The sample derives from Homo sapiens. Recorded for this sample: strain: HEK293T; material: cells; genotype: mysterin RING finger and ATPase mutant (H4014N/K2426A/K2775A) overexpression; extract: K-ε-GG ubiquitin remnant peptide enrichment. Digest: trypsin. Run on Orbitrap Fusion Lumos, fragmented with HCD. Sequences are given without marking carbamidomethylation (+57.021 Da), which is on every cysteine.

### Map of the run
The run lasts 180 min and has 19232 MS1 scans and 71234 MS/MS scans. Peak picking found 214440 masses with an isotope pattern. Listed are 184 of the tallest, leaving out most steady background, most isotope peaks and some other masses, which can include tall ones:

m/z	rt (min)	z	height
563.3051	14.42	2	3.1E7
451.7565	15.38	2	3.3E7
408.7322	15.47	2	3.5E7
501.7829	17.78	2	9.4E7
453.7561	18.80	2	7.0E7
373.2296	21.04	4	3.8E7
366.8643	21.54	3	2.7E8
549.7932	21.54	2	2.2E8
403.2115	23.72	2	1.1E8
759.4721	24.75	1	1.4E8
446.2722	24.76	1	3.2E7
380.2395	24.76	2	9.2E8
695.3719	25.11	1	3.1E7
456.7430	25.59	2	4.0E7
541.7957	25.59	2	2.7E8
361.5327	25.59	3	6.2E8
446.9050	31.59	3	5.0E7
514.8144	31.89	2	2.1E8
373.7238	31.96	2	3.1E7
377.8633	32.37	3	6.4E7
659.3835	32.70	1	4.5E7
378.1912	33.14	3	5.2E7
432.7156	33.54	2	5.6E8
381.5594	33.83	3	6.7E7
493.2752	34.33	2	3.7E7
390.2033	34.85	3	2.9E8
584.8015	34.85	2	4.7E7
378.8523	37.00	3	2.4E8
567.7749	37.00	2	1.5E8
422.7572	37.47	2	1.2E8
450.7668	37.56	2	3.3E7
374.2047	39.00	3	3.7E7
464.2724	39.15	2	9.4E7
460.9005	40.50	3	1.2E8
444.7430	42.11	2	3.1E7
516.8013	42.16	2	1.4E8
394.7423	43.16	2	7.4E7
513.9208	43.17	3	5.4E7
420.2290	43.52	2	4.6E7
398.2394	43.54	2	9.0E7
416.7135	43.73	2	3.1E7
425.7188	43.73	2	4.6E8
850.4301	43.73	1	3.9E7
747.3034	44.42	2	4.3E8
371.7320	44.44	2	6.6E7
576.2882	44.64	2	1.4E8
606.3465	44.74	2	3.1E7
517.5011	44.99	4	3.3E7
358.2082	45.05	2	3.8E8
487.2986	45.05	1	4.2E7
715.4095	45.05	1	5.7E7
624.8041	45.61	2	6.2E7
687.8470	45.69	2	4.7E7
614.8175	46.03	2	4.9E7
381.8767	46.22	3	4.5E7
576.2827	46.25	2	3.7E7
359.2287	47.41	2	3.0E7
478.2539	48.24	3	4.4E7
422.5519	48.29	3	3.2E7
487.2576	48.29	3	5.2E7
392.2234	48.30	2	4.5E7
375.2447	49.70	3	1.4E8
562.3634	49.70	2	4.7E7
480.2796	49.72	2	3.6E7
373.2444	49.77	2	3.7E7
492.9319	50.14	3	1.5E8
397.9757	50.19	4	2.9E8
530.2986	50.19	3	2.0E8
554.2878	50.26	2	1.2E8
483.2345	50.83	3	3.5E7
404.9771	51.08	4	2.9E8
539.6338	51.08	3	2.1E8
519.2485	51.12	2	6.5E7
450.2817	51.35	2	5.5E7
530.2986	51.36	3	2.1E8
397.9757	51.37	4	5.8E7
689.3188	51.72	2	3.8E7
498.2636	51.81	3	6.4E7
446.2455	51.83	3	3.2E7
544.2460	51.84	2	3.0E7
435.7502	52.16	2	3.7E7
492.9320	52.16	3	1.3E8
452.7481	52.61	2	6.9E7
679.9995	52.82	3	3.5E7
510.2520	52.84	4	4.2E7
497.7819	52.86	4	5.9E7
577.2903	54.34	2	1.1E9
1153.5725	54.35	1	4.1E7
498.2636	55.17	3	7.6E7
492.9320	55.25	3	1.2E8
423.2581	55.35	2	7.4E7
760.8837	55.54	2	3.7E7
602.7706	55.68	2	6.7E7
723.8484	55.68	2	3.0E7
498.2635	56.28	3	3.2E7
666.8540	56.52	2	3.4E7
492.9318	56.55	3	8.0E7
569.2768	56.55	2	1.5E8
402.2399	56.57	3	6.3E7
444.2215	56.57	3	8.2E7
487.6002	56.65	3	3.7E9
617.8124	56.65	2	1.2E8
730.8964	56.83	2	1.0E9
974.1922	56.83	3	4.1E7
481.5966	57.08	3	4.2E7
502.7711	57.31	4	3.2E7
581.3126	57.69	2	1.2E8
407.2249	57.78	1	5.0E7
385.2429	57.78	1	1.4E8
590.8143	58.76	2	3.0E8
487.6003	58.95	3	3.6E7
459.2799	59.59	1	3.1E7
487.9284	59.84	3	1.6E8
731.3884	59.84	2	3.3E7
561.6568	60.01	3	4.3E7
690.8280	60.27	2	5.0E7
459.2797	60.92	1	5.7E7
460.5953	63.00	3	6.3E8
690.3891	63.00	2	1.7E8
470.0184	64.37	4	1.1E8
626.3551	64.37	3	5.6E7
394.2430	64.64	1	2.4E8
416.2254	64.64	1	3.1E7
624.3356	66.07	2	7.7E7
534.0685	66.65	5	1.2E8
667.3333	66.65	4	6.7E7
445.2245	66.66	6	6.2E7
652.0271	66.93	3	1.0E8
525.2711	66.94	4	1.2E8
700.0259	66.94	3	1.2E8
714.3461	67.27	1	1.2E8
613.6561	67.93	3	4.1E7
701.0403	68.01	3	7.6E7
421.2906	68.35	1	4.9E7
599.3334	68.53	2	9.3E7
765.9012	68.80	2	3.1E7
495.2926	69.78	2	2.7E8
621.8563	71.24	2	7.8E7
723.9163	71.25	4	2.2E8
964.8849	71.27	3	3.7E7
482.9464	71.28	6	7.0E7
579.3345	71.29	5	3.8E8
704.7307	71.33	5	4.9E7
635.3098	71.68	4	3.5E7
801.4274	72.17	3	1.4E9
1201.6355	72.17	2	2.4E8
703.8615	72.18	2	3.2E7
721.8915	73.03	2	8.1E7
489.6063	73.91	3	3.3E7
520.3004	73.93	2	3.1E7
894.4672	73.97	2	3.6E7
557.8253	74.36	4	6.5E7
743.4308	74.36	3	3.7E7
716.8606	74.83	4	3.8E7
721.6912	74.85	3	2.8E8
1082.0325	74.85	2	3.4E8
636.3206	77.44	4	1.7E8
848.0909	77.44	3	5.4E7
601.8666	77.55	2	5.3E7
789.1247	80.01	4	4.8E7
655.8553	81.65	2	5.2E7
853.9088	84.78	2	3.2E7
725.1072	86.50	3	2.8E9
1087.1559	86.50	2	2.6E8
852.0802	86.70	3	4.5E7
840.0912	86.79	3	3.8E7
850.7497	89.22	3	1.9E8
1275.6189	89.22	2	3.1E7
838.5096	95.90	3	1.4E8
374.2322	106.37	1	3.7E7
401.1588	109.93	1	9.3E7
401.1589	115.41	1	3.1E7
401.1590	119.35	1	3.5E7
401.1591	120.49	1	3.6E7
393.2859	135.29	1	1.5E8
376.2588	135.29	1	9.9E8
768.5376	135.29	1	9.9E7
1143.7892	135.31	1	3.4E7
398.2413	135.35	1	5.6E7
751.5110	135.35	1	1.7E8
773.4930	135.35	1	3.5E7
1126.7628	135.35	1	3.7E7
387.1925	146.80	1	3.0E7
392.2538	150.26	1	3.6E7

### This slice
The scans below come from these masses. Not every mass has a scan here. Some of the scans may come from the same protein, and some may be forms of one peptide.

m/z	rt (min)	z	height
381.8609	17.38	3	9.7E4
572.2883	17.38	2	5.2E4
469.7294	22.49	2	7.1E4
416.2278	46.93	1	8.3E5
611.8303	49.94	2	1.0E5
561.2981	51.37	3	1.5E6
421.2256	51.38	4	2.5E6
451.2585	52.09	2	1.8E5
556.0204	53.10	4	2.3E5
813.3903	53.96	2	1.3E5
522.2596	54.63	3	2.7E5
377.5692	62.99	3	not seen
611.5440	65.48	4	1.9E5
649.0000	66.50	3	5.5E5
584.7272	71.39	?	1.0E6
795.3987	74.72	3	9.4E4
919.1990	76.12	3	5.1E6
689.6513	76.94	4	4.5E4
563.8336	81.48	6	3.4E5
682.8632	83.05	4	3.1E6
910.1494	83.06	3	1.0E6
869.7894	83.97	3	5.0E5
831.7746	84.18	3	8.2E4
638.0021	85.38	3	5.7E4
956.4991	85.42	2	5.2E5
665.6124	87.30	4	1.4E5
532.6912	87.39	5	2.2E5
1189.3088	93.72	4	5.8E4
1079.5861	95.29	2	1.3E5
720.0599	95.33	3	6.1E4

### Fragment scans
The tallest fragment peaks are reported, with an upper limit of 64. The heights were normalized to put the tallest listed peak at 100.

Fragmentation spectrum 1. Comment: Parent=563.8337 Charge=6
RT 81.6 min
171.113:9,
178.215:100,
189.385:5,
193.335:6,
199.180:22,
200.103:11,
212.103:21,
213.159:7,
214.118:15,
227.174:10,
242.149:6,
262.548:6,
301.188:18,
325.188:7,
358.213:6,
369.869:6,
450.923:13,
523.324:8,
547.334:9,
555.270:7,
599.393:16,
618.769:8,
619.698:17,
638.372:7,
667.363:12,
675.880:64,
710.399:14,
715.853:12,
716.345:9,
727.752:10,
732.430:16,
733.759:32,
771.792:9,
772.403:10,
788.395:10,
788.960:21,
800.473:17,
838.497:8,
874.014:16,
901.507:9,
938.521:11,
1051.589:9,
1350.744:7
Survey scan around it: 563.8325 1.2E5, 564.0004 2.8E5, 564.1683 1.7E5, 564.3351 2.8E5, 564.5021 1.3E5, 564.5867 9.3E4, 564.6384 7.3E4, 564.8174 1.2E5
Best candidate: LLGGVTIAQGGVLPNIQAVLLPK(gg)KTESHKPGK
Confidence in the match: 0.35
Also possible: LLGGVTIAQGGVLPNIQAVLLPKK(gg)TESHKPGK - 0.25; LLGGVTIAQGGVLPNIQAVLLPKKTESHK(gg)PGK - 0.20
Same sequence; the site is what is uncertain.
Protein: Histone H2A type 2-B (H2AC21, Q8IUE6)
Explained peaks, assuming the first: 199.180 a(2); 214.118 internal GGV; 227.174 b(2); 301.188 y(3); 325.188 internal LPN; 450.923 y(11)³⁺; 523.324 b(6)-H2O; 667.363 y(11)-NH3²⁺; 675.880 y(11)²⁺; 732.430 y(12)²⁺; 733.759 y(19)³⁺; 788.960 y(13)²⁺; 838.497 y(14)²⁺; 874.014 y(15)²⁺; 1051.589 y(18)²⁺; 1350.744 y(11)

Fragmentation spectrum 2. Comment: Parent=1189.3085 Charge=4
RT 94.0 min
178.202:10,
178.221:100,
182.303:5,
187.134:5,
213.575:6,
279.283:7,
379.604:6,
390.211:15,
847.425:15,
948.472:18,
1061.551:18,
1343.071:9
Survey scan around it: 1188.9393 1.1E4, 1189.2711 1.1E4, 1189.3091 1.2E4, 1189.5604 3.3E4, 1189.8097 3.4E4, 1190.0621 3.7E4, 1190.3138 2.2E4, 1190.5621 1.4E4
Best candidate: TDGK(gg)IVQYECEGDTCQEEKIDALQLEYSYLLTSQLESQR
Confidence in the match: 0.35
Also possible: TDGKIVQYECEGDTCQEEK(gg)IDALQLEYSYLLTSQLESQR - 0.25
Same sequence; the site is what is uncertain.
Protein: BRCA1-associated protein (BRAP, Q7Z569), if the peptide is right
Explained peaks, assuming the first: 390.211 y(3); 847.425 y(7); 948.472 y(8); 1061.551 y(9)

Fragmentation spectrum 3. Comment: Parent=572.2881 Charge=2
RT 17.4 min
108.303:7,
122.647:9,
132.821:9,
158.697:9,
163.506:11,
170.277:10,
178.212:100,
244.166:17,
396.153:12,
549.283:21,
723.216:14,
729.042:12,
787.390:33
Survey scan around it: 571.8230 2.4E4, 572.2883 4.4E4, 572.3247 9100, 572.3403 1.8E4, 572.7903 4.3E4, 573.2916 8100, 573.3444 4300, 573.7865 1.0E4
Best candidate: NK(gg)THTLCR
Confidence in the match: 0.90
Protein: Large ribosomal subunit protein eL37 (RPL37, P61927)
Explained peaks: 549.283 y(4); 787.390 y(6)

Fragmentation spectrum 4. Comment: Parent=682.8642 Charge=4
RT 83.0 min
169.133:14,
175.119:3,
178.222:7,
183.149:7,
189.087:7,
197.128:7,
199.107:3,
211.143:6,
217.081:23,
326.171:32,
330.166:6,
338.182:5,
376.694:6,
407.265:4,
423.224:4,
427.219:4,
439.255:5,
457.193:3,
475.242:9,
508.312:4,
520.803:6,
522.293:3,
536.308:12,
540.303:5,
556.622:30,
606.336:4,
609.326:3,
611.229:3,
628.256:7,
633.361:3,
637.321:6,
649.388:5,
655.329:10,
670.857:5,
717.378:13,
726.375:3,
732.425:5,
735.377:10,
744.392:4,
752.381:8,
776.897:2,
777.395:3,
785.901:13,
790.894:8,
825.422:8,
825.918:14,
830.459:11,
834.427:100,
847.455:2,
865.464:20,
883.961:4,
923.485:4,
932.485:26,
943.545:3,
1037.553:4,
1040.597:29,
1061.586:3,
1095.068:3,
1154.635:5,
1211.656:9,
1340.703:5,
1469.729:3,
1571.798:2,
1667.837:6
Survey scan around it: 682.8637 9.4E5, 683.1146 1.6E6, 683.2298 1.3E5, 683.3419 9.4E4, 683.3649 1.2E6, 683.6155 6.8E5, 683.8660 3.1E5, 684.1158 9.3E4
Best candidate: SELPLDPLPVPTEEGNPLLK(gg)HYR
Confidence in the match: 0.99
Protein: Neutral amino acid transporter B(0) (SLC1A5, Q15758)
Explained peaks: 169.133 internal PV-CO; 175.119 y(1); 183.149 internal LP-CO; 189.087 a(2); 197.128 internal PV; 199.107 internal PT; 211.143 internal LP; 217.081 b(2); 326.171 internal PLD; 330.166 b(3); 338.182 y(2); 407.265 internal PLPV; 423.224 internal PLDP; 427.219 b(4); 439.255 internal LPLD; 457.193 internal PTEE; 475.242 y(3); 520.803 y(7)²⁺; 522.293 b(5)-H2O; 536.308 internal PLDPL; 540.303 b(5); 556.622 y(13)³⁺; 606.336 y(9)²⁺; 628.256 internal PTEEGN; 633.361 internal PLDPLP; 637.321 b(6)-H2O; 655.329 b(6); 670.857 y(10)²⁺; 717.378 y(4); 726.375 y(11)-H2O²⁺; 735.377 y(11)²⁺; 752.381 b(7); 776.897 y(12)-H2O²⁺; 777.395 y(12)-H2O²⁺ M+1; 785.901 y(12)²⁺; 825.422 y(13)-H2O²⁺; 825.918 y(13)-NH3²⁺; 830.459 y(5); 834.427 y(13)²⁺; 847.455 b(8)-H2O; 865.464 b(8); 883.961 y(14)²⁺; 923.485 y(15)-H2O²⁺; 932.485 y(15)²⁺; 943.545 y(6); 1037.553 y(17)²⁺; 1040.597 y(7); 1061.586 b(10); 1095.068 y(18)²⁺; 1154.635 y(8); 1211.656 y(9); 1340.703 y(10); 1667.837 y(13)

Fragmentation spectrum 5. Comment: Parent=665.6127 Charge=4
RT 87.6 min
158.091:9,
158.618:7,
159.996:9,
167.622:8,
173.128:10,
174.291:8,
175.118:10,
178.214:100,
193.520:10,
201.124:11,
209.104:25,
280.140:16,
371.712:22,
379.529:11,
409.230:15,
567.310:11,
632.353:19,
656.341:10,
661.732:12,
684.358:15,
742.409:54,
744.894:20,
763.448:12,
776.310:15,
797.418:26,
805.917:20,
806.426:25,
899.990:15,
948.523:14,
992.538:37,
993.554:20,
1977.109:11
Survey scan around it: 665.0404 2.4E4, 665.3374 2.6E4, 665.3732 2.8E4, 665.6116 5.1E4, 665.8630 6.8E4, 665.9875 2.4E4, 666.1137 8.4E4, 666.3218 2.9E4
Best candidate: AHAASVFLTLLHFDSPPIPHVPHR
Confidence in the match: 0.90
Protein: Tubulin-specific chaperone D (TBCD, Q9BTW9)
Explained peaks: 158.091 y(1)-NH3; 175.118 y(1); 209.104 b(2); 280.140 b(3); 371.712 y(6)²⁺; 409.230 y(3); 742.409 y(6); 797.418 b(8); 805.917 b(15)²⁺; 806.426 b(15)²⁺ M+1; 993.554 b(10)-H2O

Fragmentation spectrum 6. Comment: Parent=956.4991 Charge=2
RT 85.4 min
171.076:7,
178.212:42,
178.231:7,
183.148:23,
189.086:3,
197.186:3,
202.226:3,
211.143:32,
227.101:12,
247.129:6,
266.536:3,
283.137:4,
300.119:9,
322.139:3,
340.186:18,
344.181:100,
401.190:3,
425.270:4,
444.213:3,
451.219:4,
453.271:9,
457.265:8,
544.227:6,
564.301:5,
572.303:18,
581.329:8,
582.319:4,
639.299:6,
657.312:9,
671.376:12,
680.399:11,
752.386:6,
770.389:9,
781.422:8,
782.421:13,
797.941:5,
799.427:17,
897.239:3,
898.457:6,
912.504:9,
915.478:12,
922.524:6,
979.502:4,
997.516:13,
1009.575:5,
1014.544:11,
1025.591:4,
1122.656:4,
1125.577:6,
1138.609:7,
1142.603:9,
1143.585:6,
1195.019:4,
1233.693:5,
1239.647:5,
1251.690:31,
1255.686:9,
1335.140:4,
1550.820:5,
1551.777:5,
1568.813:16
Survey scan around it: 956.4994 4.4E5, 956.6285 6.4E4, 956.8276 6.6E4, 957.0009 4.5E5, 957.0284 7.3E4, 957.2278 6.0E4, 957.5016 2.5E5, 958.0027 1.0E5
Best candidate: STEPELIQVK(gg)SELPLD
Confidence in the match: 0.99
Protein: Neutral amino acid transporter B(0) (SLC1A5, Q15758)
Explained peaks: 171.076 b(2)-H2O; 183.148 internal LP-CO; 189.086 b(2); 211.143 internal LP; 227.101 internal EP; 247.129 y(2); 300.119 b(3)-H2O; 340.186 internal PEL; 344.181 y(3); 453.271 internal PELI; 457.265 y(4); 544.227 b(5); 572.303 internal K(gg)SEL; 581.329 internal PELIQ; 639.299 b(6)-H2O; 657.312 b(6); 680.399 internal PELIQV; 752.386 b(7)-H2O; 770.389 b(7); 797.941 y(13)²⁺; 898.457 b(8); 915.478 y(7); 979.502 b(9)-H2O; 997.516 b(9); 1014.544 y(8); 1125.577 y(9)-NH3; 1142.603 y(9); 1239.647 b(10); 1255.686 y(10); 1550.820 b(13)-H2O; 1551.777 b(13)-NH3; 1568.813 b(13)

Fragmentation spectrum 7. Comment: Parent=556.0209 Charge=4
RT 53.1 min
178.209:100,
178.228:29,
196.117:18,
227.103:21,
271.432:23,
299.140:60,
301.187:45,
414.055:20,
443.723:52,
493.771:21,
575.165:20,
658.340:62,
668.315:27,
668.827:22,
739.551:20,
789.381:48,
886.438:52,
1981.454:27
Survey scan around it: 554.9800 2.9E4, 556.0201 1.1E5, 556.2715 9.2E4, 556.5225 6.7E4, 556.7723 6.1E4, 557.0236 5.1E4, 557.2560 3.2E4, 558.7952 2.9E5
Best candidate: YYSRPK(gg)EAPEPMELDGPK
Confidence in the match: 0.60
Protein: Signal transducer and activator of transcription 1-alpha/beta (STAT1, P42224), if the peptide is right
Explained peaks: 227.103 internal PE; 299.140 a(2); 301.187 y(3); 443.723 y(8)²⁺; 658.340 y(6); 668.315 b(10)²⁺; 789.381 y(7); 886.438 y(8)

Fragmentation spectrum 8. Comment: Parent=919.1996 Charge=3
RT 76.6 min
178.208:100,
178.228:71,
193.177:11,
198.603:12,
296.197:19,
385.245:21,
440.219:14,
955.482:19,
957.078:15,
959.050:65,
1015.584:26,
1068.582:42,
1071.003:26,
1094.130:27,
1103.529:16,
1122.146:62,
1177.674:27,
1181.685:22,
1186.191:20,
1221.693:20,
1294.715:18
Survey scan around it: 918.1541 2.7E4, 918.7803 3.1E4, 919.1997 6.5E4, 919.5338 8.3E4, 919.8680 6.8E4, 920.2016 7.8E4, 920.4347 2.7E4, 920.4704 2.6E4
Best candidate: VTIAQGGVLPNIQAVLLPKK(gg)TESHK
Confidence in the match: 0.45
Also possible: VTIAQGGVLPNIQAVLLPK(gg)KTESHK - 0.40; VTIAQGGVLPNIQAVLLPKKTESHK(gg) - 0.05
Same sequence; the site is what is uncertain.
Protein: Histone H2A type 2-B (H2AC21, Q8IUE6) (or a close relative)
Explained peaks, assuming the first: 296.197 b(3)-H2O; 385.245 b(4); 957.078 b(19)²⁺; 959.050 y(16)²⁺; 1015.584 y(17)²⁺; 1068.582 y(8); 1122.146 y(20)²⁺; 1177.674 y(21)-NH3²⁺; 1186.191 y(21)²⁺; 1221.693 y(22)²⁺

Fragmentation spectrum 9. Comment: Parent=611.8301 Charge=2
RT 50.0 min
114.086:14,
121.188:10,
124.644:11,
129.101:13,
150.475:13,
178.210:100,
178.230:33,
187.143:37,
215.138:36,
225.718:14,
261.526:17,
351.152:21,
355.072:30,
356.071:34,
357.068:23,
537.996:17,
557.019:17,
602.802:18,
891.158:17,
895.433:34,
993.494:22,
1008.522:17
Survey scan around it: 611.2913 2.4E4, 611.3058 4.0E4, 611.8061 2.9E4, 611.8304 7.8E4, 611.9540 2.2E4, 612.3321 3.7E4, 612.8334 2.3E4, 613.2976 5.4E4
Best candidate: TLISASSDTTVK
Confidence in the match: 0.60
Protein: WD repeat-containing protein 48 (WDR48, Q8TAF3), if the peptide is right
Explained peaks: 129.101 y(1)-H2O; 187.143 a(2); 215.138 b(2); 895.433 y(9); 1008.522 y(10)

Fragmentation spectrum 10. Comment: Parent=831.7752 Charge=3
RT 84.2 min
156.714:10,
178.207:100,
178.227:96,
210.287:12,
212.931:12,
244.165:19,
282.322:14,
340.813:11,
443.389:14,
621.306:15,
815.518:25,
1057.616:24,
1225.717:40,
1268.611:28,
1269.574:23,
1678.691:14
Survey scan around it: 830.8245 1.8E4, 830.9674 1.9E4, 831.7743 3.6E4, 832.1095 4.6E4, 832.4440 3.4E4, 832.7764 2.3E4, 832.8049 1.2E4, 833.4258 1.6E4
Best candidate: LPDYKPYPMYPATTSLVNVVPK
Confidence in the match: 0.60
Protein: Cyclin-dependent kinase 5 (CDK5, Q00535), if the peptide is right
Explained peaks: 244.165 y(2); 1057.616 y(10); 1225.717 y(12); 1268.611 b(10)

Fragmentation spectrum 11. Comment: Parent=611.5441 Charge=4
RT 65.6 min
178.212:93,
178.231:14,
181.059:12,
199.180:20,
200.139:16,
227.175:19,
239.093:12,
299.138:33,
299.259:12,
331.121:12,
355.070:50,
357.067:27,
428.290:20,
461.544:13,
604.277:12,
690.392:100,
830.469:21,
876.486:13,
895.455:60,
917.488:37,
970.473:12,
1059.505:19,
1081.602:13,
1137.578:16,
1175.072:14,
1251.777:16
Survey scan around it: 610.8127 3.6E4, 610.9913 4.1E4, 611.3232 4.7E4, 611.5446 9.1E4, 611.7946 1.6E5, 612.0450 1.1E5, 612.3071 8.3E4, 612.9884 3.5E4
Best candidate: ISQDVDKEDEFGYSWK(gg)NIR
Confidence in the match: 0.60
Protein: Multiple PDZ domain protein (MPDZ, O75970), if the peptide is right
Explained peaks: 830.469 y(5); 917.488 y(6); 1137.578 y(8)

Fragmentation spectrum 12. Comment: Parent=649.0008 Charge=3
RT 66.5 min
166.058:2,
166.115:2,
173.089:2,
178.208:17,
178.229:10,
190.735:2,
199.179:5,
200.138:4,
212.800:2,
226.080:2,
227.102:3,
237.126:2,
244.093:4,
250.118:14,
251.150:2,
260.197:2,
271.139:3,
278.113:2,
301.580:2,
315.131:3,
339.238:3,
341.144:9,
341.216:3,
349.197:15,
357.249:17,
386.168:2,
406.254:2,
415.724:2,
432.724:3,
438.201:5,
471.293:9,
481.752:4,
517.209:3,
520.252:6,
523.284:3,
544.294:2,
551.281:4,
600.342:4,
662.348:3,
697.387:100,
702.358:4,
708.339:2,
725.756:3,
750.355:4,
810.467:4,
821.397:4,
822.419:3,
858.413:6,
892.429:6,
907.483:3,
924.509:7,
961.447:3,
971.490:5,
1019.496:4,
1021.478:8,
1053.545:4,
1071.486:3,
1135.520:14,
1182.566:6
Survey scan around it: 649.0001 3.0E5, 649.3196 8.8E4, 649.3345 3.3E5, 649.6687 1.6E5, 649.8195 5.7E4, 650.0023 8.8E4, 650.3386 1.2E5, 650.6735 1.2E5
Best candidate: NYK(gg)VMAAENIPENPLK
Confidence in the match: 0.99
Protein: Signal transducer and activator of transcription 1-alpha/beta (STAT1, P42224)
Explained peaks: 226.080 internal EN-H2O; 227.102 internal PE; 244.093 internal EN; 250.118 a(2); 260.197 y(2); 278.113 b(2); 315.131 internal AEN; 339.238 y(3)-H2O; 341.144 internal PEN; 349.197 y(6)²⁺; 357.249 y(3); 386.168 internal AAEN; 438.201 internal PENP; 471.293 y(4); 520.252 b(3); 544.294 internal K(gg)VMA; 551.281 internal PENPL; 600.342 y(5); 697.387 y(6); 750.355 b(5); 810.467 y(7); 821.397 b(6); 892.429 b(7); 907.483 y(8)-NH3; 924.509 y(8); 1021.478 b(8); 1053.545 y(9); 1135.520 b(9)

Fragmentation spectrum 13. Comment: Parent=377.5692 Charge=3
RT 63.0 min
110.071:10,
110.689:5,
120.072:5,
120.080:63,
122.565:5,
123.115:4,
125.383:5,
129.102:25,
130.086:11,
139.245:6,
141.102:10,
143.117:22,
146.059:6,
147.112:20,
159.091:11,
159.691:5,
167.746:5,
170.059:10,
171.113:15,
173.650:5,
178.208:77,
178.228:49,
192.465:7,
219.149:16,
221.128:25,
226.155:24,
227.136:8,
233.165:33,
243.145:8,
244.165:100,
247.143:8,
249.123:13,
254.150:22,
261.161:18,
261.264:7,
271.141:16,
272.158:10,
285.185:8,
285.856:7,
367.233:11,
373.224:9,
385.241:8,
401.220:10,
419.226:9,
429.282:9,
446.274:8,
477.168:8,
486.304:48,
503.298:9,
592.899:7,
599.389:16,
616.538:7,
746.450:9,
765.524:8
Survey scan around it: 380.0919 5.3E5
Best candidate: LGLTFLK(gg)PK
Confidence in the match: 0.99
Protein: Tubulin-specific chaperone D (TBCD, Q9BTW9)
Explained peaks: 120.080 immonium F; 129.102 y(1)-H2O; 130.086 y(1)-NH3; 143.117 a(2); 147.112 y(1); 171.113 b(2); 226.155 y(2)-H2O; 227.136 y(2)-NH3; 244.165 y(2); 254.150 internal GLT-H2O; 272.158 internal GLT; 367.233 b(4)-H2O; 385.241 b(4); 419.226 internal GLTF; 486.304 y(3); 503.298 internal FLK(gg); 599.389 y(4); 746.450 y(5)

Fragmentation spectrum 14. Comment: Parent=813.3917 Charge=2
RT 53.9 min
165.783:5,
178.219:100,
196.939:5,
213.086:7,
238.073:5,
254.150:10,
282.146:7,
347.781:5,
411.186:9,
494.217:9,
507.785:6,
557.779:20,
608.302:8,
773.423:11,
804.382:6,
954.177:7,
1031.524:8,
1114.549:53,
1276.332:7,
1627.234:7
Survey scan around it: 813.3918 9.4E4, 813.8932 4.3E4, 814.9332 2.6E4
Best candidate: (pyro)-QGIETPEDQNDLRK
Confidence in the match: 0.90
Protein: Splicing factor 1 (SF1, Q15637)
Explained peaks: 254.150 a(3); 282.146 b(3); 411.186 b(4); 494.217 b(5)-H2O; 557.779 y(9)²⁺; 608.302 y(10)²⁺; 773.423 y(6); 804.382 precursor-H2O²⁺; 1114.549 y(9)

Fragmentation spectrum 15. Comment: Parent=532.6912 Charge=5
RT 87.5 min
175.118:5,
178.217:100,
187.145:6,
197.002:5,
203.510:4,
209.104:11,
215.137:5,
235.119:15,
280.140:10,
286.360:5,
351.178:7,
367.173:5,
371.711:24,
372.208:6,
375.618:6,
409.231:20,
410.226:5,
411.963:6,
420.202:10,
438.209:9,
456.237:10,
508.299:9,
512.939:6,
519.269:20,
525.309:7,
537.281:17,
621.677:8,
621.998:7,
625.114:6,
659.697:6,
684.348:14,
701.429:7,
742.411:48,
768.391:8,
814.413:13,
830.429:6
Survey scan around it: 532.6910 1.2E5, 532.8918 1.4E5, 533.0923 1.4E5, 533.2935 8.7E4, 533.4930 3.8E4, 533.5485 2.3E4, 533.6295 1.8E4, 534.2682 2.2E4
The same neutral mass as scan 5, in a different charge state and at about the same time. Shared peaks include that scan's b(2), b(3), y(1), y(3), y(6) and y(6)²⁺.
Best candidate: AHAASVFLTLLHFDSPPIPHVPHR
Confidence in the match: 0.99
Protein: Tubulin-specific chaperone D (TBCD, Q9BTW9)
Explained peaks: 175.118 y(1); 187.145 internal LT-CO; 209.104 b(2); 215.137 internal LT; 235.119 internal PH; 280.140 b(3); 351.178 b(4); 367.173 internal HAAS; 371.711 y(6)²⁺; 409.231 y(3); 420.202 b(5)-H2O; 438.209 b(5); 508.299 y(4); 519.269 b(6)-H2O; 525.309 y(9)²⁺; 537.281 b(6); 621.677 y(16)³⁺; 684.348 b(7); 742.411 y(6); 768.391 y(13)²⁺

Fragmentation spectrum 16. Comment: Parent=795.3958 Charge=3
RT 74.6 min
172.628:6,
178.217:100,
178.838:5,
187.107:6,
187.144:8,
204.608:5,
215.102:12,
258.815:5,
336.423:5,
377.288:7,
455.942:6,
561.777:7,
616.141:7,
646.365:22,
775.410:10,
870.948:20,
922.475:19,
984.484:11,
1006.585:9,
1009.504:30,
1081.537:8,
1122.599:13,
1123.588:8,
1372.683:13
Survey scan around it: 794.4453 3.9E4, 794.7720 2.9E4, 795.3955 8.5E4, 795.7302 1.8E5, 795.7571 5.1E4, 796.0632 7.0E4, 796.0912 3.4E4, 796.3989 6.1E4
Best candidate: VDVGGSEPASLSYLSFEGATK(gg)R
Confidence in the match: 0.90
Protein: Exosome complex component RRP40 (EXOSC3, Q9NQT5)
Explained peaks: 187.107 a(2); 215.102 b(2); 646.365 y(5); 775.410 y(6); 870.948 y(15)²⁺; 922.475 y(7); 1009.504 y(8); 1122.599 y(9); 1372.683 y(11)

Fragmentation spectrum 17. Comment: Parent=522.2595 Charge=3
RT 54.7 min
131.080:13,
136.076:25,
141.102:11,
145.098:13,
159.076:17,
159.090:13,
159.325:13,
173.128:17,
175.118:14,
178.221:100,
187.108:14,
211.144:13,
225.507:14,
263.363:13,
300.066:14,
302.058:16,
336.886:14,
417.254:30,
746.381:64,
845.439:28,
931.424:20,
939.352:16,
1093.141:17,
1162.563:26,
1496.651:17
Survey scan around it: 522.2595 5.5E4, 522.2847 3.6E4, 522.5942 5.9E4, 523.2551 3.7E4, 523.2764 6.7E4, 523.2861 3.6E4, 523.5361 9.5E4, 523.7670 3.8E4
Best candidate: GTIMDTTVDVDK(gg)R
Confidence in the match: 0.99
Protein: Dehydrogenase/reductase SDR family member 7B (DHRS7B, Q6IAN0)
Explained peaks: 131.080 a(2); 159.076 b(2); 175.118 y(1); 417.254 y(2); 746.381 y(5); 845.439 y(6); 1162.563 y(9)

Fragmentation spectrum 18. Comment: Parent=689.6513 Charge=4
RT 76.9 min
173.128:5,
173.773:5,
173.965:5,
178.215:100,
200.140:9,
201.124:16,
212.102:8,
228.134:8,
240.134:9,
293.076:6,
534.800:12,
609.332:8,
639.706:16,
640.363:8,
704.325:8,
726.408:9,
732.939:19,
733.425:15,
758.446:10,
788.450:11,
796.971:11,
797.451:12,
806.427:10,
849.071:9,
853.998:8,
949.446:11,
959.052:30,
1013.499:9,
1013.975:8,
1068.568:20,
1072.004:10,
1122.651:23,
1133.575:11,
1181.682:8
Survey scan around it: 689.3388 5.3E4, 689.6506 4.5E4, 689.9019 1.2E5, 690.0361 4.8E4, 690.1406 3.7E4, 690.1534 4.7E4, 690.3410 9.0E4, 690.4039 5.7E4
Best candidate: VTIAQGGVLPNIQAVLLPKK(gg)TESHK
Confidence in the match: 0.45
Also possible: VTIAQGGVLPNIQAVLLPK(gg)KTESHK - 0.40; VTIAQGGVLPNIQAVLLPKKTESHK(gg) - 0.05
Same sequence; the site is what is uncertain.
Protein: Histone H2A type 2-B (H2AC21, Q8IUE6) (or a close relative)
Explained peaks, assuming the first: 173.128 a(2); 201.124 b(2); 534.800 y(8)²⁺; 609.332 b(7)-H2O; 639.706 y(16)³⁺; 726.408 b(8); 732.939 y(12)²⁺; 788.450 y(13)-NH3²⁺; 796.971 y(13)²⁺; 959.052 y(16)²⁺; 1068.568 y(8); 1181.682 y(9)

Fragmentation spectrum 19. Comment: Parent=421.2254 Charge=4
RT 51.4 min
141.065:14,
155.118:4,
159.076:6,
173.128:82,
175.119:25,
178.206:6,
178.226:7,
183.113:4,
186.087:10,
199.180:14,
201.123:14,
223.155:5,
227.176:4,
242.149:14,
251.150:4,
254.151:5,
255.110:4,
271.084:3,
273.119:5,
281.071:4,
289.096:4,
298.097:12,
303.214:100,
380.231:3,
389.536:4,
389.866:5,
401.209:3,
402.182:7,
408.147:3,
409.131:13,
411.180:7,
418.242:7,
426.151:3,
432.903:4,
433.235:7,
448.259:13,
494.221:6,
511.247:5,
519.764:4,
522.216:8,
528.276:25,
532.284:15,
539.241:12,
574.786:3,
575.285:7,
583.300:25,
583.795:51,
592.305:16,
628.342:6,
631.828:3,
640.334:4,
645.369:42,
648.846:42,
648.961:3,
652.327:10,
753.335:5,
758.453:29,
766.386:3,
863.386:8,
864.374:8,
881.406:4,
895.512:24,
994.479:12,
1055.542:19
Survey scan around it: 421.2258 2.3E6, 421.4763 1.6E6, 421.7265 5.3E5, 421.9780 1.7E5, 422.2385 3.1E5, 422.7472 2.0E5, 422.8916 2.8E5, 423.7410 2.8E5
Best candidate: GGASIIQCHILNDKR
Confidence in the match: 0.99
Protein: WD repeat-containing protein 48 (WDR48, Q8TAF3)
Explained peaks: 141.065 internal AS-H2O; 159.076 internal AS; 173.128 internal SI-CO; 175.119 y(1); 183.113 internal SI-H2O; 186.087 b(3); 199.180 internal II-CO; 201.123 internal SI; 223.155 internal HI-CO; 227.176 internal II; 242.149 internal IQ; 251.150 internal HI; 255.110 b(4)-H2O; 273.119 b(4); 289.096 internal QC; 298.097 internal CH; 303.214 y(2); 402.182 internal IQC; 411.180 internal CHI; 418.242 y(3); 432.903 y(10)³⁺; 448.259 y(7)²⁺; 519.764 y(8)-NH3²⁺; 528.276 y(8)²⁺; 532.284 y(4); 539.241 internal IQCH; 583.300 y(9)-H2O²⁺; 583.795 y(9)-NH3²⁺; 592.305 y(9)²⁺; 628.342 y(5)-NH3; 640.334 y(10)-NH3²⁺; 645.369 y(5); 648.846 y(10)²⁺; 758.453 y(6); 895.512 y(7); 1055.542 y(8)

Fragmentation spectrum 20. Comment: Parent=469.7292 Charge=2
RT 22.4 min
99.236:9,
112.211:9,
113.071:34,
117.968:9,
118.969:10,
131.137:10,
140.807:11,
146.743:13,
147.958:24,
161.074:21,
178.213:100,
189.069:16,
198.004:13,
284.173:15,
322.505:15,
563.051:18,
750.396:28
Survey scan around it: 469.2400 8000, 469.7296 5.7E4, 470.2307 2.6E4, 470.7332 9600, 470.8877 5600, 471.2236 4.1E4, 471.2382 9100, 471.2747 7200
Best candidate: GMLDTHHK
Confidence in the match: 0.35
Protein: Eukaryotic translation initiation factor 5 (EIF5, P55010), if the peptide is right
Explained peaks: 161.074 a(2); 189.069 b(2); 284.173 y(2); 750.396 y(6)

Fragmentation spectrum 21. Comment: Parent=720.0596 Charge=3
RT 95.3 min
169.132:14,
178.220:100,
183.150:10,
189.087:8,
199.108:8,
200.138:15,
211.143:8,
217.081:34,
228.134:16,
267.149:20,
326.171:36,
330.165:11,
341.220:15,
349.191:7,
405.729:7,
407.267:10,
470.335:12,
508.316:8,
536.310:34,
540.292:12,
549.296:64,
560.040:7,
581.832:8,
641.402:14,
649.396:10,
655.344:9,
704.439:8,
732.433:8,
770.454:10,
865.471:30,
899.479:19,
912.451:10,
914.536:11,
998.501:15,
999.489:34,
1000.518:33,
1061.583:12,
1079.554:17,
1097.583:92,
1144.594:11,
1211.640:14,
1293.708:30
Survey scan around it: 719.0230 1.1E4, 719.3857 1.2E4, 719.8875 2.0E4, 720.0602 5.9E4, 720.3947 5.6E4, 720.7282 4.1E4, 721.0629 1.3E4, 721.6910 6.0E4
Against scan 4, the neutral mass is about 570.27 Da lighter. Recurring here: that scan's b(2), b(3), b(5), b(8) and b(10). Moved by the same mass, divided by the ion's charge: that scan's y(7) to 470.335 (y(4) here), y(13) to 1097.583 (y(10) here), y(13)²⁺ to 549.296 (y(10)²⁺ here).
Best candidate: SELPLDPLPVPTEEGNPLLK
Confidence in the match: 0.99
Protein: Neutral amino acid transporter B(0) (SLC1A5, Q15758)
Explained peaks: 183.150 internal LP-CO; 189.087 a(2); 199.108 internal PT; 211.143 internal LP; 217.081 b(2); 326.171 internal PLD; 330.165 b(3); 407.267 internal PLPV; 470.335 y(4); 536.310 internal PLDPL; 540.292 b(5); 549.296 y(10)²⁺; 641.402 y(6); 770.454 y(7); 865.471 b(8); 899.479 y(8); 1000.518 y(9); 1061.583 b(10); 1079.554 y(10)-H2O; 1097.583 y(10); 1293.708 y(12)

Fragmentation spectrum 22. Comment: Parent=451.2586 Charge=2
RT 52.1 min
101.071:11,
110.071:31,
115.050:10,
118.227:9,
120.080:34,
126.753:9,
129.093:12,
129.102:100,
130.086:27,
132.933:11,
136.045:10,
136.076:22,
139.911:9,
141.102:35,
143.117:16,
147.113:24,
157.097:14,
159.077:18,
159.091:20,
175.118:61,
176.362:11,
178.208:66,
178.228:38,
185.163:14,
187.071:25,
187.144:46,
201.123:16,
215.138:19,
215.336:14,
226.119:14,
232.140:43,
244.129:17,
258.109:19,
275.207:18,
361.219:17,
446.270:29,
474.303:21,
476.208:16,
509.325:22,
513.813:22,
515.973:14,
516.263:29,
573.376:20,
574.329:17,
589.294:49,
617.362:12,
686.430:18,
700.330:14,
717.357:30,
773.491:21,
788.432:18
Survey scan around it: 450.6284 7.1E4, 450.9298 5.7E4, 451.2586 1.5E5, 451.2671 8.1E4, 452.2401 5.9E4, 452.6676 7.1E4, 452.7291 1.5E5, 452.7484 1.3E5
Best candidate: DAAAVLVSR
Confidence in the match: 0.85
Protein: Tubulin-specific chaperone D (TBCD, Q9BTW9)
Explained peaks: 159.077 a(2); 175.118 y(1); 187.071 b(2); 258.109 b(3); 361.219 y(3); 474.303 y(4); 573.376 y(5)

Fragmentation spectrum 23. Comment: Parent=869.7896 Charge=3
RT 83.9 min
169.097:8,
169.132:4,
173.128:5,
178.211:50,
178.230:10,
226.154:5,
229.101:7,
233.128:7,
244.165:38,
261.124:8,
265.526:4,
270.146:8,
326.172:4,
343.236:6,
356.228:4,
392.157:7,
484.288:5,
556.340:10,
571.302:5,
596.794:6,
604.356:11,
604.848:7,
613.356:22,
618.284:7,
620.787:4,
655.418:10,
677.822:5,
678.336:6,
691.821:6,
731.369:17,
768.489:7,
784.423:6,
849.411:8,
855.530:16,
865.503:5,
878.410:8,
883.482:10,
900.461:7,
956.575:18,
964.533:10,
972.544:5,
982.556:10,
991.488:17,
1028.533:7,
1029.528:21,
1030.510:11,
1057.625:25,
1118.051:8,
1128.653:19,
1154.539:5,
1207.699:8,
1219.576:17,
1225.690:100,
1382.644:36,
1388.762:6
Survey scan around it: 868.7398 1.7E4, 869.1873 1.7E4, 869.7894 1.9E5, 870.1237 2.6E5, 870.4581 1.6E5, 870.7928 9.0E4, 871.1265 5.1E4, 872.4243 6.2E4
Best candidate: LPDYK(gg)PYPMYPATTSLVNVVPK
Confidence in the match: 0.99
Protein: Cyclin-dependent kinase 5 (CDK5, Q00535)
Explained peaks: 169.097 internal PA; 226.154 y(2)-H2O; 229.101 internal PM; 233.128 internal PY-CO; 244.165 y(2); 261.124 internal PY; 270.146 internal PAT; 326.172 b(3); 343.236 y(3); 556.340 y(5); 604.356 y(12)-H2O²⁺; 604.848 y(12)-NH3²⁺; 613.356 y(12)²⁺; 618.284 internal PDYK(gg); 655.418 y(6); 691.821 b(10)²⁺; 731.369 b(5); 768.489 y(7); 855.530 y(8); 956.575 y(9); 991.488 b(7); 1057.625 y(10); 1128.653 y(11); 1207.699 y(12)-H2O; 1219.576 b(9); 1382.644 b(10); 1388.762 y(13)

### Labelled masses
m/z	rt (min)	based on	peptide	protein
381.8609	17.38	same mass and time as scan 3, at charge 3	NK(gg)THTLCR	RPL37
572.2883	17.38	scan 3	NK(gg)THTLCR	RPL37
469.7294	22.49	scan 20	GMLDTHHK (only a guess)	EIF5, if the peptide is right
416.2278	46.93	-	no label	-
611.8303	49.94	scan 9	TLISASSDTTVK (uncertain)	WDR48, if the peptide is right
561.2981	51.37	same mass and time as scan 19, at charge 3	GGASIIQCHILNDKR	WDR48
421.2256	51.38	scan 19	GGASIIQCHILNDKR	WDR48
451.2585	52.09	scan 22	DAAAVLVSR	TBCD
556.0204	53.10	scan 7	YYSRPK(gg)EAPEPMELDGPK (uncertain)	STAT1, if the peptide is right
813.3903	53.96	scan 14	(pyro)-QGIETPEDQNDLRK	SF1
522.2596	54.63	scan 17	GTIMDTTVDVDK(gg)R	DHRS7B
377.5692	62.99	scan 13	LGLTFLK(gg)PK	TBCD
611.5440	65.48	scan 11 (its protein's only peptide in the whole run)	ISQDVDKEDEFGYSWK(gg)NIR (uncertain)	MPDZ, if the peptide is right (rests on one peptide)
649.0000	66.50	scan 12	NYK(gg)VMAAENIPENPLK	STAT1
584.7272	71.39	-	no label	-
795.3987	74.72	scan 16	VDVGGSEPASLSYLSFEGATK(gg)R	EXOSC3
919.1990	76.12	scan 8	VTIAQGGVLPNIQAVLLPKK(gg)TESHK (site uncertain)	H2AC21 (or a close relative)
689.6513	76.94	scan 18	VTIAQGGVLPNIQAVLLPKK(gg)TESHK (site uncertain)	H2AC21 (or a close relative)
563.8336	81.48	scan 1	LLGGVTIAQGGVLPNIQAVLLPK(gg)KTESHKPGK (site uncertain)	H2AC21
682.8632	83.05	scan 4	SELPLDPLPVPTEEGNPLLK(gg)HYR	SLC1A5
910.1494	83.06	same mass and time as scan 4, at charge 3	SELPLDPLPVPTEEGNPLLK(gg)HYR	SLC1A5
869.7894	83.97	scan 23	LPDYK(gg)PYPMYPATTSLVNVVPK	CDK5
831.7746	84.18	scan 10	LPDYKPYPMYPATTSLVNVVPK (uncertain)	CDK5, if the peptide is right
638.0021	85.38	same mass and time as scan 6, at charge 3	STEPELIQVK(gg)SELPLD	SLC1A5
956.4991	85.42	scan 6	STEPELIQVK(gg)SELPLD	SLC1A5
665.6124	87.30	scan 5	AHAASVFLTLLHFDSPPIPHVPHR	TBCD
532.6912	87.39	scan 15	AHAASVFLTLLHFDSPPIPHVPHR	TBCD
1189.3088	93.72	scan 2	TDGK(gg)IVQYECEGDTCQEEKIDALQLEYSYLLTSQLESQR (only a guess)	BRAP, if the peptide is right
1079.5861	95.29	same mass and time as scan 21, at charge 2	SELPLDPLPVPTEEGNPLLK	SLC1A5
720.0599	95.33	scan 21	SELPLDPLPVPTEEGNPLLK	SLC1A5

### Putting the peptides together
- Scans 1, 8 and 18: 2 peptides of Histone H2A type 2-B (H2AC21, Q8IUE6). These scans cover residues 97-128 of its 130 residues. 1 of the peptides could also come from a close relative.
- Scans 4, 6 and 21: 3 peptides of Neutral amino acid transporter B(0) (SLC1A5, Q15758). These scans cover residues 493-525 of its 541 residues.
- Scans 5, 13, 15 and 22: 3 peptides of Tubulin-specific chaperone D (TBCD, Q9BTW9). These scans cover residues 205-213, 304-312 and 919-942 of its 1192 residues.